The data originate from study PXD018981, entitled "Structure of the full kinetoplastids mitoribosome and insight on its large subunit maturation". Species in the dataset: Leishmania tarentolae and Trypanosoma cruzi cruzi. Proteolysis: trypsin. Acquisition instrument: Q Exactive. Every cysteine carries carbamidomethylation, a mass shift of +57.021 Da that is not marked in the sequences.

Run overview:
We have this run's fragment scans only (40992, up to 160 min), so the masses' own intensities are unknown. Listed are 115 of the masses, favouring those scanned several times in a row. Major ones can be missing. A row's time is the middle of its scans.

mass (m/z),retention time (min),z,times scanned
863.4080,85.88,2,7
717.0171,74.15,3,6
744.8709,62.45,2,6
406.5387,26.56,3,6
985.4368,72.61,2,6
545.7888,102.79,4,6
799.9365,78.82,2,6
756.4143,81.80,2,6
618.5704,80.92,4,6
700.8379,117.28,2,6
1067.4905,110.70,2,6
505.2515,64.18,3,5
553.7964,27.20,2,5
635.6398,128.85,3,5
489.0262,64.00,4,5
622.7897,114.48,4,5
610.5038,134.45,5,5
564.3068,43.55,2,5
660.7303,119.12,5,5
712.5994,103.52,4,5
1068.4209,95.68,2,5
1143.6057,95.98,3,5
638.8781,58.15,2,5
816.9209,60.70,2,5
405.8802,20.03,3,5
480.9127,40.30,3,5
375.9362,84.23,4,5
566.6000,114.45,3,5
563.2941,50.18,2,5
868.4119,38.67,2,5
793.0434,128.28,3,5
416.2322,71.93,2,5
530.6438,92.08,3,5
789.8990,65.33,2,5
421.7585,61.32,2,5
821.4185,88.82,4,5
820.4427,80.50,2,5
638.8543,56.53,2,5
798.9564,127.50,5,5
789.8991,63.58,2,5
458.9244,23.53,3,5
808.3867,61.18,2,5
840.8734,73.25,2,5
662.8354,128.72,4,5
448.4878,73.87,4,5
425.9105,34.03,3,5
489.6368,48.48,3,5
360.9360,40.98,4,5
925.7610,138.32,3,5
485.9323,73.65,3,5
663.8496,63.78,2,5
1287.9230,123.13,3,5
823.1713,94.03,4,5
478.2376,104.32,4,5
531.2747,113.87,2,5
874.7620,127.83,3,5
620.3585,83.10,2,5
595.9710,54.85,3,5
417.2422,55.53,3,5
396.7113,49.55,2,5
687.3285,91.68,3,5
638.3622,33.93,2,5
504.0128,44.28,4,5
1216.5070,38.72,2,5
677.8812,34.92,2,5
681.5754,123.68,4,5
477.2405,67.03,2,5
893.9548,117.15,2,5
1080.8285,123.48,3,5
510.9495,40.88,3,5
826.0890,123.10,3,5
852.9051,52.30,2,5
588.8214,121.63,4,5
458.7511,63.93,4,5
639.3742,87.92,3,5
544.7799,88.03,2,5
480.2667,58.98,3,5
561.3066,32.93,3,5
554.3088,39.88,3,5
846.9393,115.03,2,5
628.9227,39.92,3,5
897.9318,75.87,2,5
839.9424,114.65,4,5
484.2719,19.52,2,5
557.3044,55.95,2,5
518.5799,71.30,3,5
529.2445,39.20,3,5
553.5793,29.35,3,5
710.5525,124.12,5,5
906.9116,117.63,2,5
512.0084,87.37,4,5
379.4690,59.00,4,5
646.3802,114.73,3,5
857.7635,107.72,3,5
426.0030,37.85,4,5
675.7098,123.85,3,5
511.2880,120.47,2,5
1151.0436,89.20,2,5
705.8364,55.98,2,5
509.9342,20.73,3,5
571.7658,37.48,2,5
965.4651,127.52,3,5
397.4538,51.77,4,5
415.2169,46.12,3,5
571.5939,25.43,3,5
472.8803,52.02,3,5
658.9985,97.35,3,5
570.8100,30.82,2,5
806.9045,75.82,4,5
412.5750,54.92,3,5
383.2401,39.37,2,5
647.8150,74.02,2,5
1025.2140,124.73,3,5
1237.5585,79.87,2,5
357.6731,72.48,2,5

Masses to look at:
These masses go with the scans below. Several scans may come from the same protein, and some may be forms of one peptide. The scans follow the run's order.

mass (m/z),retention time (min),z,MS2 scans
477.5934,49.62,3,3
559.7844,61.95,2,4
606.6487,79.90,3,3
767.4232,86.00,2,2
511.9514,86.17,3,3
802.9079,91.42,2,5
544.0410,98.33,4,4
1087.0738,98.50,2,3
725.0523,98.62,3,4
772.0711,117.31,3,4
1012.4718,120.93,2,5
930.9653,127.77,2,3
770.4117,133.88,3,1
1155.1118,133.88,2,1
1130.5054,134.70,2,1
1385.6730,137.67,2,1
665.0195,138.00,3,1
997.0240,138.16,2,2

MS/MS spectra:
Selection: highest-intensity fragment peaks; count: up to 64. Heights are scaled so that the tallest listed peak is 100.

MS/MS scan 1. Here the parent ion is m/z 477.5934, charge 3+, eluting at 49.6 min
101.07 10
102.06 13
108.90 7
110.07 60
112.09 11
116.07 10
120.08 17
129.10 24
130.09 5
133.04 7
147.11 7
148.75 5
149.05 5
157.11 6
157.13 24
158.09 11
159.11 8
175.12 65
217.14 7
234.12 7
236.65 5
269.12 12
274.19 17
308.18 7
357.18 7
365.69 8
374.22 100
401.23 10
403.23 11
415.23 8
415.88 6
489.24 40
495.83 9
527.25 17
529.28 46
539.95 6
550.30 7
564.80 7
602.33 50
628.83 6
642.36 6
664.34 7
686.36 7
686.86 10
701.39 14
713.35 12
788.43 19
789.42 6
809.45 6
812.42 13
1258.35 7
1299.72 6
Best candidate: RRACVSVLDAQR, probability 99%
Protein: Uncharacterized protein (LtaPh_1612200, A0A640KCQ4)
Peak labels: y3 = 374.22; y1 = 175.12; y5 = 602.33; b9^2+ = 529.28; y4 = 489.24; y7 = 788.43; b4-17 = 527.25; y6 = 701.39; b7-17 = 812.42; b6-17 = 713.35; imm R-17 = 112.09; y1-17 = 158.09; imm Q = 101.07; b6^2+ = 365.69; b7^2+ = 415.23; y3-17 = 357.18; b10^2+ = 564.80; imm C(cam) = 133.04; b11^2+ = 628.83; b2^2+ = 157.11

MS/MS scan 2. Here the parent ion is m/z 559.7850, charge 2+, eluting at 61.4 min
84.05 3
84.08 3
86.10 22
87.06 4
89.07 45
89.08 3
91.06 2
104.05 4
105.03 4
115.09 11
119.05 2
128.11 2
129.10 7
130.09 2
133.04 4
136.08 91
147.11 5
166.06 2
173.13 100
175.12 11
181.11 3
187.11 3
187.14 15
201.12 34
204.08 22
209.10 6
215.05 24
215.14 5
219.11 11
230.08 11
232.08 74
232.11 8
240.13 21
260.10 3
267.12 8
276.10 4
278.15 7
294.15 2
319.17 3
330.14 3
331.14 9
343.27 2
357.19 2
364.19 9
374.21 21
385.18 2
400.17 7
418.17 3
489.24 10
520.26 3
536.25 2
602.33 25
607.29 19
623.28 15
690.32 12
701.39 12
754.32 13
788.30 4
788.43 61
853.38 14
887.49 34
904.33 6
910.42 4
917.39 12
Compared with scan 1, the neutral mass is about 312.20 Da lighter. Recurring here: that scan's y1, y3, y4, y5, y6 and y7.
Best candidate: ACVSVLDAQR, probability 99%
Protein: Uncharacterized protein (LtaPh_1612200, A0A640KCQ4)
Peak labels: b2 = 232.08; y7 = 788.43; y8 = 887.49; y5 = 602.33; imm L/I = 86.10; a2 = 204.08; y3 = 374.21; y6 = 701.39; y1 = 175.12; y4 = 489.24; b3 = 331.14; b4-18 = 400.17; imm C(cam) = 133.04; b4 = 418.17; imm Q-17 = 84.05; y3-17 = 357.19
Another precursor seems to contribute: SLYM[Oxidation]SGGQMK, 2+, precursor 559.25. Ions: y1 = 147.11; b2 = 201.12; y2 = 278.15; b3 = 364.19; y5 = 520.26; y6 = 607.29; y7 = 754.32; y8 = 917.39

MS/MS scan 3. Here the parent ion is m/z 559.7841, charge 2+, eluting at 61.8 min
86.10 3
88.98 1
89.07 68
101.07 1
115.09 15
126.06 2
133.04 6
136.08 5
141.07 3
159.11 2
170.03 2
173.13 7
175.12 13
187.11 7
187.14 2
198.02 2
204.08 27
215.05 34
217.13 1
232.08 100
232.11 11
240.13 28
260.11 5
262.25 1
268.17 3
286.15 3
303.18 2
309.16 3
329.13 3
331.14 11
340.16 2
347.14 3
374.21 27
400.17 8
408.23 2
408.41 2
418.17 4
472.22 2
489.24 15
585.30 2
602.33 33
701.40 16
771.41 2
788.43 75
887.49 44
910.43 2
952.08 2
Same precursor as scan 2 and at about the same time. Shared peaks include that scan's b4, y1, y3, y4, y5, y6, y7 and y8.
Best candidate: ACVSVLDAQR, probability 99%
Protein: Uncharacterized protein (LtaPh_1612200, A0A640KCQ4)
Peak labels: b2 = 232.08; y7 = 788.43; y8 = 887.49; y5 = 602.33; a2 = 204.08; y3 = 374.21; y6 = 701.40; y4 = 489.24; y1 = 175.12; b3 = 331.14; int. CV-28 = 232.11; b4-18 = 400.17; int. VS = 187.11; imm C(cam) = 133.04; int. CV = 260.11; b4 = 418.17; y2-17 = 286.15; int. CVS = 347.14; imm L/I = 86.10; int. CVS-18 = 329.13; int. VS-28 = 159.11; y5-17 = 585.30; y7-17 = 771.41; y2 = 303.18; y4-17 = 472.22; imm Q = 101.07

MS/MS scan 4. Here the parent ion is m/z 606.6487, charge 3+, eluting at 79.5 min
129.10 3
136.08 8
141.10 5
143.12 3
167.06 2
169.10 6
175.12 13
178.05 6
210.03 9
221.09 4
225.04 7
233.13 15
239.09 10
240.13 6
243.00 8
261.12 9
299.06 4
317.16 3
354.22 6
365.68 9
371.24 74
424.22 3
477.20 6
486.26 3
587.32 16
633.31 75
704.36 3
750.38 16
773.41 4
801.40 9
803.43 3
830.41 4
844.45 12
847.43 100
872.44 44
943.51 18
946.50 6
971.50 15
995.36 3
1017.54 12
Best candidate: GRAYANPAAVPYTDPVR, probability 99%
Protein: Uncharacterized protein (LtaPh_1612200, A0A640KCQ4)
Peak labels: y7 = 847.43; b6 = 633.31; y3 = 371.24; b9 = 872.44; a10 = 943.51; y5 = 587.32; y6 = 750.38; int. PY-28 = 233.13; b10 = 971.50; y1 = 175.12; a9 = 844.45; y9 = 1017.54; int. PY = 261.12; b8 = 801.40; b7^2+ = 365.68; imm Y = 136.08; y8 = 946.50; int. PYTD = 477.20; y3-17 = 354.22; int. PA = 169.10; int. PAA = 240.13; int. PA-28 = 141.10; a8 = 773.41; b6^2+ = 317.16; y7^2+ = 424.22; y4 = 486.26

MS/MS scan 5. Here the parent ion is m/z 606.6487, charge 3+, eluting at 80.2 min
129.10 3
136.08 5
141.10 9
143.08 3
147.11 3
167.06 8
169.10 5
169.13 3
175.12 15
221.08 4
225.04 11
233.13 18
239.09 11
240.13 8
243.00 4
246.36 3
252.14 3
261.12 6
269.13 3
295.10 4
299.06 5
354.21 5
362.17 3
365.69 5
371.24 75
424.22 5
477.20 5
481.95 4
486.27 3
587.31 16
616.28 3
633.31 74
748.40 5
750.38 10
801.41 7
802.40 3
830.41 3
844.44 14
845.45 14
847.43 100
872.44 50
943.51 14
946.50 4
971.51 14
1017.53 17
Same precursor as scan 4. The peaks in common include scan 4's y3, y4, y5, y6, y7, y7^2+, y8 and y9.
Best candidate: GRAYANPAAVPYTDPVR, probability 99%
Protein: Uncharacterized protein (LtaPh_1612200, A0A640KCQ4)
Peak labels: y7 = 847.43; y3 = 371.24; b6 = 633.31; b9 = 872.44; int. PY-28 = 233.13; y9 = 1017.53; y5 = 587.31; y1 = 175.12; a10 = 943.51; b10 = 971.51; a9 = 844.44; y6 = 750.38; int. PA-28 = 141.10; int. PAA = 240.13; b8 = 801.41; int. PY = 261.12; int. PA = 169.10; imm Y = 136.08; b7^2+ = 365.69; y3-17 = 354.21; int. PYTD = 477.20; y7^2+ = 424.22; y8 = 946.50; y7-17 = 830.41; b6-17 = 616.28; y4 = 486.27; int. AA = 143.08

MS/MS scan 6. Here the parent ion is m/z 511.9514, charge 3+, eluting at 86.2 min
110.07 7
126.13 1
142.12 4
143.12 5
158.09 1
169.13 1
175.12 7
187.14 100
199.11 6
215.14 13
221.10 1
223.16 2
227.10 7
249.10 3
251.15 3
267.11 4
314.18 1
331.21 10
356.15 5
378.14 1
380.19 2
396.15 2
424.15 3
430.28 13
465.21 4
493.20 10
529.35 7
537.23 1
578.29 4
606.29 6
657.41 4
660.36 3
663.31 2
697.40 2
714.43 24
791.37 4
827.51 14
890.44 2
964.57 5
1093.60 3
Best candidate: TLPEEHLGQVVGVR, probability 99%
Protein: Uncharacterized protein (LtaPh_1612200, A0A640KCQ4)
Peak labels: a2 = 187.14; y7 = 714.43; y8 = 827.51; b2 = 215.14; y4 = 430.28; int. PEEH = 493.20; y3 = 331.21; imm H = 110.07; y1 = 175.12; int. PE = 227.10; y5 = 529.35; int. PE-28 = 199.11; int. PEEHL = 606.29; int. PEE = 356.15; y9 = 964.57; int. EH = 267.11; y6 = 657.41; int. EH-18 = 249.10; y10 = 1093.60; y12^2+ = 660.36; int. HL = 251.15; y7-17 = 697.40; int. EHL = 380.19; int. HL-28 = 223.16; int. PEEHLG = 663.31; y1-17 = 158.09; y3-17 = 314.18

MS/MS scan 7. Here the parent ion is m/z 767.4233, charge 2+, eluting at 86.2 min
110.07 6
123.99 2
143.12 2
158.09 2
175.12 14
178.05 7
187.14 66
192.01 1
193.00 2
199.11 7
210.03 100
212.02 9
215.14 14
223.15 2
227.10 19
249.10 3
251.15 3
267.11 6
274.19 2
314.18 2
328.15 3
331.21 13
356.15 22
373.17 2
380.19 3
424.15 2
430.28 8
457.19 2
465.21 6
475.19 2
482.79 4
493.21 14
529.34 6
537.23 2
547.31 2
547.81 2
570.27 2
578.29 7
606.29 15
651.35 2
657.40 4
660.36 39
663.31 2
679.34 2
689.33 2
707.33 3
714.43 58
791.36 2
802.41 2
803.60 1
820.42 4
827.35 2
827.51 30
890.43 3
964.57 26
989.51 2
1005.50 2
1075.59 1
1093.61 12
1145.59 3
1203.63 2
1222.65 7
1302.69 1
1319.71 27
Same neutral mass as scan 6, in a different charge state and at about the same time. Shared peaks include that scan's y4, y5, y6, y7, y8, y9, y10 and y12^2+.
Best candidate: TLPEEHLGQVVGVR, probability 99%
Protein: Uncharacterized protein (LtaPh_1612200, A0A640KCQ4)
Peak labels: a2 = 187.14; y7 = 714.43; y12^2+ = 660.36; y8 = 827.51; y12 = 1319.71; y9 = 964.57; int. PEE = 356.15; int. PE = 227.10; int. PEEHL = 606.29; y1 = 175.12; b2 = 215.14; int. PEEH = 493.21; y3 = 331.21; y10 = 1093.61; y4 = 430.28; int. PE-28 = 199.11; y11 = 1222.65; imm H = 110.07; int. EH = 267.11; y5 = 529.34; y6 = 657.40; b7 = 820.42; y9^2+ = 482.79; b6 = 707.33; int. EH-18 = 249.10; int. EHL = 380.19; int. HL = 251.15; b11 = 1203.63; int. HL-28 = 223.15; b7-18 = 802.41; y10^2+ = 547.31; a6 = 679.34; y2 = 274.19; b9 = 1005.50; y1-17 = 158.09; y3-17 = 314.18; b6-18 = 689.33; y12-18^2+ = 651.35; int. PEEHLG = 663.31; b5 = 570.27; y12-17 = 1302.69; y10-18 = 1075.59

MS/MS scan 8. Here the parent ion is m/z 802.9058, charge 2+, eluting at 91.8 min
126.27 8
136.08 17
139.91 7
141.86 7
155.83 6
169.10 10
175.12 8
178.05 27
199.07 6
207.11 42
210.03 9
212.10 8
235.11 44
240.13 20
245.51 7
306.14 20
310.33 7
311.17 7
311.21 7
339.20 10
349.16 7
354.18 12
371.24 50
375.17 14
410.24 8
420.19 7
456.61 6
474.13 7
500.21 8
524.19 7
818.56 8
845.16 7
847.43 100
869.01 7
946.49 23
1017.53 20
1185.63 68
Against scan 4, this peptide measures about 213.13 Da lighter. Shared peaks include scan 4's y1, y3, y7 and y9. Shifted by that mass: scan 4's b6 to 420.19 (b4 here).
Best candidate: AYANPAAVPYTDPVR, probability 99%
Protein: Uncharacterized protein (LtaPh_1612200, A0A640KCQ4)
Peak labels: y7 = 847.43; y11 = 1185.63; y3 = 371.24; b2 = 235.11; a2 = 207.11; y9 = 1017.53; int. PAA = 240.13; b3 = 306.14; imm Y = 136.08; int. ANPA = 354.18; int. PA = 169.10; int. PAAV = 339.20; y1 = 175.12; int. NP = 212.10; b5-17 = 500.21; b4 = 420.19

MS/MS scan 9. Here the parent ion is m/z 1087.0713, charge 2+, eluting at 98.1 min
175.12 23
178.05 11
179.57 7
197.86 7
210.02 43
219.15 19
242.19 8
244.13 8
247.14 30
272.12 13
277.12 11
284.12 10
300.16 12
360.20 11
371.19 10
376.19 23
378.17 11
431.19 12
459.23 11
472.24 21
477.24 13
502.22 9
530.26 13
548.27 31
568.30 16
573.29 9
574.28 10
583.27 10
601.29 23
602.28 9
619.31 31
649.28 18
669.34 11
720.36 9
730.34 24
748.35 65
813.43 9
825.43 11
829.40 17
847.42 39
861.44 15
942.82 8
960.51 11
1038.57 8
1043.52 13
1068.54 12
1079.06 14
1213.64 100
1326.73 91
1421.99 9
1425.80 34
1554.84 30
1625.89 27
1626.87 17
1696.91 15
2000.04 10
Best candidate: VFETAAEVLKPYGVTHAGQR, probability 95%
Protein: Uncharacterized protein (LtaPh_1612200, A0A640KCQ4)
Peak labels: y11 = 1213.64; y12 = 1326.73; b7 = 748.35; b8 = 847.42; y13 = 1425.80; b5 = 548.27; b6 = 619.31; b2 = 247.14; y14 = 1554.84; y15 = 1625.89; b7-18 = 730.34; b6-18 = 601.29; y1 = 175.12; b3 = 376.19; a2 = 219.15; b8-18 = 829.40; y5 = 568.30; y16 = 1696.91; b5-18 = 530.26; b4 = 477.24; int. AAE = 272.12; int. AEV = 300.16; b4-18 = 459.23; y6 = 669.34; y8 = 825.43; b9 = 960.51; y3 = 360.20; int. FE = 277.12; int. FET = 378.17; int. AAEV = 371.19; a7 = 720.36; y15^2+ = 813.43; int. LK = 242.19

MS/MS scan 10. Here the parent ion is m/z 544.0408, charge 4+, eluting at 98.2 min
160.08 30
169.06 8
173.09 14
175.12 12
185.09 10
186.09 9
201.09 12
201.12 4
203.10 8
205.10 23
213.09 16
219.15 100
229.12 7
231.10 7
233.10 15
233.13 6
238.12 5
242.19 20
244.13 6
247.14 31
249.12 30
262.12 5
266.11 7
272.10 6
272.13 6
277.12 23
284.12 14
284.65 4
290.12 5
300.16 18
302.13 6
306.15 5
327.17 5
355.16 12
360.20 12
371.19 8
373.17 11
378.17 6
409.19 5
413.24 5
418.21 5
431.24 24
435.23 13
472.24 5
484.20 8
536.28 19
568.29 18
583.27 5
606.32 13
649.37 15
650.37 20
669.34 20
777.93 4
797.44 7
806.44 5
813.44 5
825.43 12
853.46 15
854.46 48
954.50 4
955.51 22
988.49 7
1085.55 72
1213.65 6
The same neutral mass as scan 9, at another charge and at about the same time. Shared peaks include scan 9's b2, y1, y3, y5, y6, y8, y11 and y15^2+.
Best candidate: VFETAAEVLKPYGVTHAGQR, probability 99%
Protein: Uncharacterized protein (LtaPh_1612200, A0A640KCQ4)
Peak labels: a2 = 219.15; y10 = 1085.55; b2 = 247.14; int. FE-28 = 249.12; y4 = 431.24; int. FE = 277.12; y6 = 669.34; int. LK = 242.19; y5 = 568.29; int. AEV = 300.16; int. ET-18 = 213.09; int. TA = 173.09; int. ETA-18 = 284.12; int. AE = 201.09; y3 = 360.20; y8 = 825.43; y1 = 175.12; int. ETAA = 373.17; int. GQ = 186.09; int. AAEV = 371.19; int. ET-28 = 203.10; y9 = 988.49; int. ET = 231.10; int. EV = 229.12; int. FET = 378.17; int. ETA = 302.13; y11 = 1213.65; int. AAE = 272.13; int. TAA = 244.13; int. AEVL = 413.24; y15^2+ = 813.44; int. VT = 201.12; y14^2+ = 777.93; y5^2+ = 284.65

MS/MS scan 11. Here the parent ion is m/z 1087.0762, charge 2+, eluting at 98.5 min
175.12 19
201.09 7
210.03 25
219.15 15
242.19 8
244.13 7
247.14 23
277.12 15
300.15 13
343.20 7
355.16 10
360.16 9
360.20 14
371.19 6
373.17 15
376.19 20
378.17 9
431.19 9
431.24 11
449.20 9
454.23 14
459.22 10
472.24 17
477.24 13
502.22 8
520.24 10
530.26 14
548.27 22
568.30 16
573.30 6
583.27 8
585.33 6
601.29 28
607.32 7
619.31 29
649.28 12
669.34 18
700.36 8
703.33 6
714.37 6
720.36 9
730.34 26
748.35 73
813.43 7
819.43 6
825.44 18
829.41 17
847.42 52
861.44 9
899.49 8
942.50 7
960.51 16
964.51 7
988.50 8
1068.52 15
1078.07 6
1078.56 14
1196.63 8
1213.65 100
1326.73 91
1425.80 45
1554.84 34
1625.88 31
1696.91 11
The same neutral mass as scan 10, in a different charge state and at about the same time. Recurring here: scan 10's y3, y4, y5, y6, y8, y9, y11 and y15^2+.
Best candidate: VFETAAEVLKPYGVTHAGQR, probability 98%
Protein: Uncharacterized protein (LtaPh_1612200, A0A640KCQ4)
Peak labels: y11 = 1213.65; y12 = 1326.73; b7 = 748.35; b8 = 847.42; y13 = 1425.80; y14 = 1554.84; y15 = 1625.88; b6 = 619.31; b6-18 = 601.29; b7-18 = 730.34; b2 = 247.14; b5 = 548.27; b3 = 376.19; y1 = 175.12; y6 = 669.34; y8 = 825.44; b8-18 = 829.41; b9 = 960.51; y5 = 568.30; a2 = 219.15; int. ETAA = 373.17; int. FE = 277.12; y10-17 = 1068.52; precursor-17^2+ = 1078.56; y3 = 360.20; b5-18 = 530.26; b4 = 477.24; int. AEV = 300.15; y16 = 1696.91; y4 = 431.24; b4-18 = 459.22; int. FET = 378.17; int. FET-18 = 360.16; int. FETA = 449.20; a7 = 720.36; y17^2+ = 899.49; int. LK = 242.19; y9 = 988.50; y11-17 = 1196.63; y11^2+ = 607.32; b9-18 = 942.50; int. AE = 201.09; y15^2+ = 813.43; int. TAA = 244.13; int. AAEV = 371.19; a8 = 819.43; precursor-18^2+ = 1078.07

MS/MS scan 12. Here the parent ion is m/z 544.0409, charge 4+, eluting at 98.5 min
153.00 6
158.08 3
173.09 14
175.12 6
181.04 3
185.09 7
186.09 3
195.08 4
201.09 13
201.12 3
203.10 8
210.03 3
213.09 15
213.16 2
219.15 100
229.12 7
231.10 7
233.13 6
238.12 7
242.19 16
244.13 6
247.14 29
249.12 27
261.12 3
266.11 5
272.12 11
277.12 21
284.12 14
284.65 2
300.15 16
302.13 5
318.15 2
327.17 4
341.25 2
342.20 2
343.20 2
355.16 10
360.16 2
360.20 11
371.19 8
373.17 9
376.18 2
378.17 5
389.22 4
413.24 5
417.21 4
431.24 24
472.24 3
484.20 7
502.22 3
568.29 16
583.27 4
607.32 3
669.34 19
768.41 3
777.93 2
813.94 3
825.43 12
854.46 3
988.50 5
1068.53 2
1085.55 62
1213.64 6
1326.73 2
Same precursor as scan 10 and at about the same time. The peaks in common include scan 10's y5, y5^2+, y6, y8, y9, y10, y11 and y14^2+.
Best candidate: VFETAAEVLKPYGVTHAGQR, probability 99%
Protein: Uncharacterized protein (LtaPh_1612200, A0A640KCQ4)
Peak labels: a2 = 219.15; y10 = 1085.55; b2 = 247.14; int. FE-28 = 249.12; y4 = 431.24; int. FE = 277.12; y6 = 669.34; y5 = 568.29; int. LK = 242.19; int. AEV = 300.15; int. ET-18 = 213.09; int. TA = 173.09; int. ETA-18 = 284.12; int. AE = 201.09; y8 = 825.43; y3 = 360.20; int. AAE = 272.12; int. ETAA = 373.17; int. ET-28 = 203.10; int. AAEV = 371.19; int. ET = 231.10; int. EV = 229.12; y1 = 175.12; y11 = 1213.64; int. TAA = 244.13; int. PY-28 = 233.13; int. ETA = 302.13; y9 = 988.50; int. FET = 378.17; int. AEVL = 413.24; int. PYGV = 417.21; int. KPY = 389.22; y11^2+ = 607.32; int. PY = 261.12; y7 = 768.41; int. VT = 201.12; y12 = 1326.73; int. EVL = 342.20; int. FET-18 = 360.16; y14^2+ = 777.93; int. VLK = 341.25; b3 = 376.18; int. VL = 213.16; y5^2+ = 284.65; int. PYG = 318.15; y10-17 = 1068.53

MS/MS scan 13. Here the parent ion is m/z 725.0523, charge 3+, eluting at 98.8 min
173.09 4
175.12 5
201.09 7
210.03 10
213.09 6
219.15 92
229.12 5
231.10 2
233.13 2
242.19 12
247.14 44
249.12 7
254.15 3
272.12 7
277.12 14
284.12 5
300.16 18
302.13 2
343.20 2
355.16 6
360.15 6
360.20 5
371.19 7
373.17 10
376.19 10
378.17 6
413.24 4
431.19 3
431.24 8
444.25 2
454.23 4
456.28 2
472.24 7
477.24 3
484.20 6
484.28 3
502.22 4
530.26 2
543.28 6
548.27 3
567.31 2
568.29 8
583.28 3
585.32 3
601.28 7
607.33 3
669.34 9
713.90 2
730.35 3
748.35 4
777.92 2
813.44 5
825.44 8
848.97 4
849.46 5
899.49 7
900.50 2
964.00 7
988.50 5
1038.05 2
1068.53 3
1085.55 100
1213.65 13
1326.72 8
The same neutral mass as scan 12, in a different charge state and at about the same time. Recurring here: scan 12's y6, y8, y9, y10, y11, y11^2+, y12 and y14^2+.
Best candidate: VFETAAEVLKPYGVTHAGQR, probability 99%
Protein: Uncharacterized protein (LtaPh_1612200, A0A640KCQ4)
Peak labels: y10 = 1085.55; a2 = 219.15; b2 = 247.14; int. AEV = 300.16; int. FE = 277.12; y11 = 1213.65; int. LK = 242.19; b3 = 376.19; int. ETAA = 373.17; y6 = 669.34; y5 = 568.29; y8 = 825.44; y12 = 1326.72; y4 = 431.24; int. AE = 201.09; y18^2+ = 964.00; int. AAEV = 371.19; int. FE-28 = 249.12; y17^2+ = 899.49; int. AAE = 272.12; int. ET-18 = 213.09; y10^2+ = 543.28; int. FET-18 = 360.15; int. FET = 378.17; int. ETA-18 = 284.12; int. EV = 229.12; y3 = 360.20; y15^2+ = 813.44; y9 = 988.50; y1 = 175.12; int. AEVL = 413.24; int. TA = 173.09; b7 = 748.35; y16^2+ = 848.97; y11^2+ = 607.33; b5 = 548.27; y10-17 = 1068.53; b4 = 477.24; b7-18 = 730.35; y14^2+ = 777.92; b5-18 = 530.26; int. ETA = 302.13; int. ET = 231.10

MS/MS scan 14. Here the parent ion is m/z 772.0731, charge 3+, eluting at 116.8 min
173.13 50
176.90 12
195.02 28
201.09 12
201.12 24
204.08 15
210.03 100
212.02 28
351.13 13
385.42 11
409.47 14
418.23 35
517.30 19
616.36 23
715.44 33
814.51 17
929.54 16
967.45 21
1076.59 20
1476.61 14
Best candidate: VTPREPEGTAEAFDVVVVGVDK, probability 90%
Protein: Uncharacterized protein (LtaPh_1612200, A0A640KCQ4)
Peak labels: a2 = 173.13; y4 = 418.23; y7 = 715.44; b2 = 201.12; y6 = 616.36; y10 = 1076.59; y5 = 517.30; y8 = 814.51; y9 = 929.54; int. AE = 201.09

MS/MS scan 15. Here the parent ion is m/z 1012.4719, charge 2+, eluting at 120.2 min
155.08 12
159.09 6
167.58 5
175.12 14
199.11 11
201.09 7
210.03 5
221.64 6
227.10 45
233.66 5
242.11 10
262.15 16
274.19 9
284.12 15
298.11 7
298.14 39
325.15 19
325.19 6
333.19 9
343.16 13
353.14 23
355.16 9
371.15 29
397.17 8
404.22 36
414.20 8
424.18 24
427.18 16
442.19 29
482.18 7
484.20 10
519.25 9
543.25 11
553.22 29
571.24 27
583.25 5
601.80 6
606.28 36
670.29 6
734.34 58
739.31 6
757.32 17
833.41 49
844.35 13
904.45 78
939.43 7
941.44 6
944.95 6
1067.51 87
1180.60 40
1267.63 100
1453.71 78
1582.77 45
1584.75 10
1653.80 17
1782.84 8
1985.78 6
Best candidate: SGPEAEWSLYAVQSDAASR, probability 99%
Protein: Uncharacterized protein (LtaPh_1612200, A0A640KCQ4)
Peak labels: y12 = 1267.63; y10 = 1067.51; y13 = 1453.71; y9 = 904.45; y7 = 734.34; y8 = 833.41; y14 = 1582.77; int. PE = 227.10; y11 = 1180.60; int. PEA = 298.14; y4 = 404.22; y6 = 606.28; b5 = 442.19; b6-18 = 553.22; b4 = 371.15; b6 = 571.24; b5-18 = 424.18; b4-18 = 353.14; y15 = 1653.80; b7 = 757.32; int. PEAE = 427.18; y2 = 262.15; int. GPE = 284.12; y1 = 175.12; a4 = 343.16; b8 = 844.35; int. GP = 155.08; a6 = 543.25; int. PE-28 = 199.11; b3 = 242.11; y3 = 333.19; int. GPEA = 355.16; y5 = 519.25; y16 = 1782.84; a5 = 414.20; b9-18 = 939.43; int. EA = 201.09; imm W = 159.09; b7-18 = 739.31

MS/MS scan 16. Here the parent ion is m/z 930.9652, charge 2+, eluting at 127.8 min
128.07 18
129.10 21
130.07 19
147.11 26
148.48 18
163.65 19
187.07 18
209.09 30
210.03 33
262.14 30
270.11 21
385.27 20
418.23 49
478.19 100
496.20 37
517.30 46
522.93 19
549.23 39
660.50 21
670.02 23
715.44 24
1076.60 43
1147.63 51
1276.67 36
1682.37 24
Against scan 14, this peptide measures about 453.28 Da lighter. The peaks in common include scan 14's y4, y5, y7 and y10.
Best candidate: EPEGTAEAFDVVVVGVDK, probability 90%
Protein: Uncharacterized protein (LtaPh_1612200, A0A640KCQ4)
Peak labels: y11 = 1147.63; y4 = 418.23; y5 = 517.30; y10 = 1076.60; b5-18 = 496.20; y12 = 1276.67; y2 = 262.14; b2-18 = 209.09; y1 = 147.11; y7 = 715.44; y1-18 = 129.10; int. EG = 187.07

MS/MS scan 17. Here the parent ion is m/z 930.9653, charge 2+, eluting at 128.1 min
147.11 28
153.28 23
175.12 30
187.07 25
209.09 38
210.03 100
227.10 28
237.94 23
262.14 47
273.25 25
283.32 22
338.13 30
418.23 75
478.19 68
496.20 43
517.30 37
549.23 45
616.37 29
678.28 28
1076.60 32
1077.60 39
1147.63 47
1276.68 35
The same precursor as scan 16 and at about the same time. The peaks in common include scan 16's y1, y2, y4, y5, y10, y11 and y12.
Best candidate: EPEGTAEAFDVVVVGVDK, probability 99%
Protein: Uncharacterized protein (LtaPh_1612200, A0A640KCQ4)
Peak labels: y4 = 418.23; y2 = 262.14; y11 = 1147.63; b5-18 = 496.20; y10 M+1 = 1077.60; b2-18 = 209.09; y5 = 517.30; y12 = 1276.68; y10 = 1076.60; b3-18 = 338.13; y6 = 616.37; y1 = 147.11; b2 = 227.10; int. EG = 187.07

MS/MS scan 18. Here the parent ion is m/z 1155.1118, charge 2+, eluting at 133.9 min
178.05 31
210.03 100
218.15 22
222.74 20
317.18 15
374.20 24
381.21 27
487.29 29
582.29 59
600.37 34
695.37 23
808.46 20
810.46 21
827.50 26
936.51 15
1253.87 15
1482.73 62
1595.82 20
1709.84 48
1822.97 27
Best candidate: TSKGLLNLGTDCLQLLSNYAK, probability 99%
Protein: Uncharacterized protein (LtaPh_1612200, A0A640KCQ4)
Peak labels: y13 = 1482.73; y5 = 582.29; y15 = 1709.84; b6 = 600.37; b5 = 487.29; y3 = 381.21; b8 = 827.50; b4 = 374.20; y6 = 695.37; y2 = 218.15; b8-17 = 810.46; y7 = 808.46; y14 = 1595.82; b3 = 317.18; y8 = 936.51

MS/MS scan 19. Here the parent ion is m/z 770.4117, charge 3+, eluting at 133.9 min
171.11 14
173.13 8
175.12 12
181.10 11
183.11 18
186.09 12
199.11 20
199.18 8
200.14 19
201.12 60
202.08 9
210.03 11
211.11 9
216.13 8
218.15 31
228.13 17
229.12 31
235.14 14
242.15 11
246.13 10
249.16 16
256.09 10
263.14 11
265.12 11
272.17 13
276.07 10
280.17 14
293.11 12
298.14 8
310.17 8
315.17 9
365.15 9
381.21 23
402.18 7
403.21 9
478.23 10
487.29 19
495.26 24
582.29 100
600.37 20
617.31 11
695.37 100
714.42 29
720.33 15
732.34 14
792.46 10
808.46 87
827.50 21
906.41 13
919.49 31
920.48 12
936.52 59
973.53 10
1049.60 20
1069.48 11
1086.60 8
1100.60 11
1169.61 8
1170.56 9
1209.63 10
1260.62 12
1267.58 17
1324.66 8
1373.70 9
Same neutral mass as scan 18, in a different charge state and at about the same time. Shared peaks include that scan's b6, b8, y2, y3, y5, y6, y7 and y8.
Best candidate: TSKGLLNLGTDCLQLLSNYAK, probability 99%
Protein: Uncharacterized protein (LtaPh_1612200, A0A640KCQ4)
Peak labels: y5 = 582.29; y6 = 695.37; y7 = 808.46; y2-17 = 201.12; y8 = 936.52; y2 = 218.15; y8-17 = 919.49; b7 = 714.42; y4 = 495.26; y3 = 381.21; b8 = 827.50; y9 = 1049.60; b6 = 600.37; b5 = 487.29; y2-18 = 200.14; int. LN = 228.13; int. GL = 171.11; b5-18^2+ = 235.14; b12 = 1260.62; int. LQ = 242.15; b11 = 1100.60; y4-17 = 478.23; y10 = 1209.63; int. DC = 276.07; int. SN = 202.08; int. SNY = 365.15; int. LSN = 315.17; y11 = 1324.66; int. SK = 216.13; int. CLQ = 402.18

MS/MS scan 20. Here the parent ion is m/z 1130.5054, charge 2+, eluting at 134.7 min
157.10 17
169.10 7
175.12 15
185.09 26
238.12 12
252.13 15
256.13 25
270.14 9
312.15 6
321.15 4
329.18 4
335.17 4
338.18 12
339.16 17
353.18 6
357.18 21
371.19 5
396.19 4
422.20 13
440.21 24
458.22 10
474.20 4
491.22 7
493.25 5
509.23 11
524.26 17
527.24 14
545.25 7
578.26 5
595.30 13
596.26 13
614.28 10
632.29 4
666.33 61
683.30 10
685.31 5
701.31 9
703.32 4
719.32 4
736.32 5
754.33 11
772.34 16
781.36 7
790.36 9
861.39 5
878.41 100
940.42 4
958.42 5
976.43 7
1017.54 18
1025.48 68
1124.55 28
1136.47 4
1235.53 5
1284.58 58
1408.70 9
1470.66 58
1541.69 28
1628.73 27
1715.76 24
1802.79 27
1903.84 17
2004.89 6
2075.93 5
Best candidate: SPATTSSSAWCVFPDAAWYR, probability 99%
Protein: Uncharacterized protein (LtaPh_1612200, A0A640KCQ4)
Peak labels: y7 = 878.41; y8 = 1025.48; y5 = 666.33; y11 = 1470.66; y10 = 1284.58; y12 = 1541.69; y9 = 1124.55; y13 = 1628.73; y15 = 1802.79; b2 = 185.09; b3 = 256.13; y14 = 1715.76; b5-18 = 440.21; b4 = 357.18; y3 = 524.26; b4-18 = 339.16; y16 = 1903.84; a2 = 157.10; b9-18 = 772.34; y1 = 175.12; int. PAT-18 = 252.13; b6-18 = 527.24; y4 = 595.30; y2 = 338.18; b3-18 = 238.12; b5 = 458.22; b7-18 = 614.28; b9 = 790.36; int. PAT = 270.14; b8-18 = 701.31; b10 = 976.43; b6 = 545.25; int. PA = 169.10; y6 = 781.36; y17 = 2004.89; b10-18 = 958.42; y7-17 = 861.39; y18 = 2075.93; int. PATT = 371.19; b12 = 1235.53; b7 = 632.29; b8 = 719.32; b11 = 1136.47; a4 = 329.18; y2-17 = 321.15

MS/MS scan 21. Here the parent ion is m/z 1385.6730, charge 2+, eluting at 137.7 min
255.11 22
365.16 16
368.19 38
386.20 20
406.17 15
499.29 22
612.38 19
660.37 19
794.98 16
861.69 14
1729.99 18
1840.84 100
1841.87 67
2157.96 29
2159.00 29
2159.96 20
Best candidate: NASLLLDTTPEACSVFGGFESGEVLR as its M+1 isotope, probability 60%
Protein: Uncharacterized protein (LtaPh_1612200, A0A640KCQ4), if the peptide is right
Peak labels: y17 = 1840.84; b4-18 = 368.19; y20 = 2157.96; b3-18 = 255.11; b5 = 499.29; b4 = 386.20; y6 = 660.37; b6 = 612.38

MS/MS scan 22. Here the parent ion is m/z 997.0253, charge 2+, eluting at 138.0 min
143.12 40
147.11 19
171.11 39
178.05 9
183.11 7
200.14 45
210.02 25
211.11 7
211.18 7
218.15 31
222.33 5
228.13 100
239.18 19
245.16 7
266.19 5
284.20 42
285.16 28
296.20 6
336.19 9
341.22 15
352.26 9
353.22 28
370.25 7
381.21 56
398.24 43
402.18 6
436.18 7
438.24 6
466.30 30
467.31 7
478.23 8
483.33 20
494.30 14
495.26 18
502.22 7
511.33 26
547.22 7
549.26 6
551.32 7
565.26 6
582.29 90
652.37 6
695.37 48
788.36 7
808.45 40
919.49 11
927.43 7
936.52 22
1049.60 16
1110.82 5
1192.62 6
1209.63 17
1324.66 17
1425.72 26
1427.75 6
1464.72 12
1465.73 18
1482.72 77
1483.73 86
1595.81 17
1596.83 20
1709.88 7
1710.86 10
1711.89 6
Compared with scan 18, this peptide measures about 316.17 Da lighter. Recurring here: scan 18's y2, y3, y5, y6, y7, y8, y13 and y14. Moved by the same mass: scan 18's b5 to 171.11 (b2 here), b6 to 284.20 (b3 here), b8 to 511.33 (b5 here).
Best candidate: GLLNLGTDCLQLLSNYAK, probability 99%
Protein: Uncharacterized protein (LtaPh_1612200, A0A640KCQ4)
Peak labels: int. LN = 228.13; y5 = 582.29; y13 M+1 = 1483.73; y13 = 1482.72; y3 = 381.21; y6 = 695.37; y2-18 = 200.14; b4 = 398.24; b3 = 284.20; a2 = 143.12; y7 = 808.45; b2 = 171.11; y2 = 218.15; int. NLG = 285.16; b5 = 511.33; y12 = 1425.72; y8 = 936.52; a5 = 483.33; y1 = 147.11; y13-18 M+1 = 1465.73; y4 = 495.26; y10 = 1209.63; y11 = 1324.66; y14 = 1595.81; y9 = 1049.60; int. LLN = 341.22; b5-17 = 494.30; y13-18 = 1464.72; y8-17 = 919.49; y4-17 = 478.23; b6-17 = 551.32; b9-17 = 927.43; a4 = 370.25; int. SNYA = 436.18; y10-17 = 1192.62; y5-17 = 565.26; b7-17 = 652.37; int. CLQ = 402.18; b3-18 = 266.19

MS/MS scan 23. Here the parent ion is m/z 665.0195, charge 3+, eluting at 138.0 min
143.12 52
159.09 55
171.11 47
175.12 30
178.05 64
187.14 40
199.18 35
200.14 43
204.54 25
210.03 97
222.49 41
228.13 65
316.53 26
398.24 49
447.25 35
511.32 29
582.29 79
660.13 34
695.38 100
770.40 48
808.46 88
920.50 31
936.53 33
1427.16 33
Same neutral mass as scan 22, at another charge and at about the same time. The peaks in common include scan 22's b2, b4, b5, y5, y6, y7 and y8.
Best candidate: GLLNLGTDCLQLLSNYAK, probability 90%
Protein: Uncharacterized protein (LtaPh_1612200, A0A640KCQ4)
Peak labels: y6 = 695.38; y7 = 808.46; y5 = 582.29; int. LN = 228.13; a2 = 143.12; b4 = 398.24; b2 = 171.11; y2-18 = 200.14; y8 = 936.53; b5 = 511.32

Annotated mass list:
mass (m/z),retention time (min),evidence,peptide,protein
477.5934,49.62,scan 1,RRACVSVLDAQR,Uncharacterized protein (A0A640KCQ4)
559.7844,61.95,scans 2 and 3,ACVSVLDAQR,Uncharacterized protein (A0A640KCQ4)
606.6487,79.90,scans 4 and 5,GRAYANPAAVPYTDPVR,Uncharacterized protein (A0A640KCQ4)
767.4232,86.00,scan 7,TLPEEHLGQVVGVR,Uncharacterized protein (A0A640KCQ4)
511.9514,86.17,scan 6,TLPEEHLGQVVGVR,Uncharacterized protein (A0A640KCQ4)
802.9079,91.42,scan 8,AYANPAAVPYTDPVR,Uncharacterized protein (A0A640KCQ4)
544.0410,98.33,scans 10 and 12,VFETAAEVLKPYGVTHAGQR,Uncharacterized protein (A0A640KCQ4)
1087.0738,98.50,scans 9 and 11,VFETAAEVLKPYGVTHAGQR,Uncharacterized protein (A0A640KCQ4)
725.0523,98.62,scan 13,VFETAAEVLKPYGVTHAGQR,Uncharacterized protein (A0A640KCQ4)
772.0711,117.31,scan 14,VTPREPEGTAEAFDVVVVGVDK,Uncharacterized protein (A0A640KCQ4)
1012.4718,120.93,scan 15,SGPEAEWSLYAVQSDAASR,Uncharacterized protein (A0A640KCQ4)
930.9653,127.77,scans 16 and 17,EPEGTAEAFDVVVVGVDK,Uncharacterized protein (A0A640KCQ4)
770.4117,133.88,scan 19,TSKGLLNLGTDCLQLLSNYAK,Uncharacterized protein (A0A640KCQ4)
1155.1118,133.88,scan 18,TSKGLLNLGTDCLQLLSNYAK,Uncharacterized protein (A0A640KCQ4)
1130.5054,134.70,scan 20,SPATTSSSAWCVFPDAAWYR,Uncharacterized protein (A0A640KCQ4)
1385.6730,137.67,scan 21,NASLLLDTTPEACSVFGGFESGEVLR as its M+1 isotope (uncertain),"Uncharacterized protein (A0A640KCQ4), if the peptide is right"
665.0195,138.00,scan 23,GLLNLGTDCLQLLSNYAK,Uncharacterized protein (A0A640KCQ4)
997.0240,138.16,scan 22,GLLNLGTDCLQLLSNYAK,Uncharacterized protein (A0A640KCQ4)

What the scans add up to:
- Scans 1, 2, 3, 4, 5, 6, 7, 8, 9, 10, 11, 12, 13, 14, 15, 16, 17, 18, 19, 20, 22 and 23: 12 peptides of Uncharacterized protein (LtaPh_1612200, A0A640KCQ4). These scans cover residues 577-616, 621-637, 664-725 and 731-756 of its 1813 residues. Scan 21 may belong here too.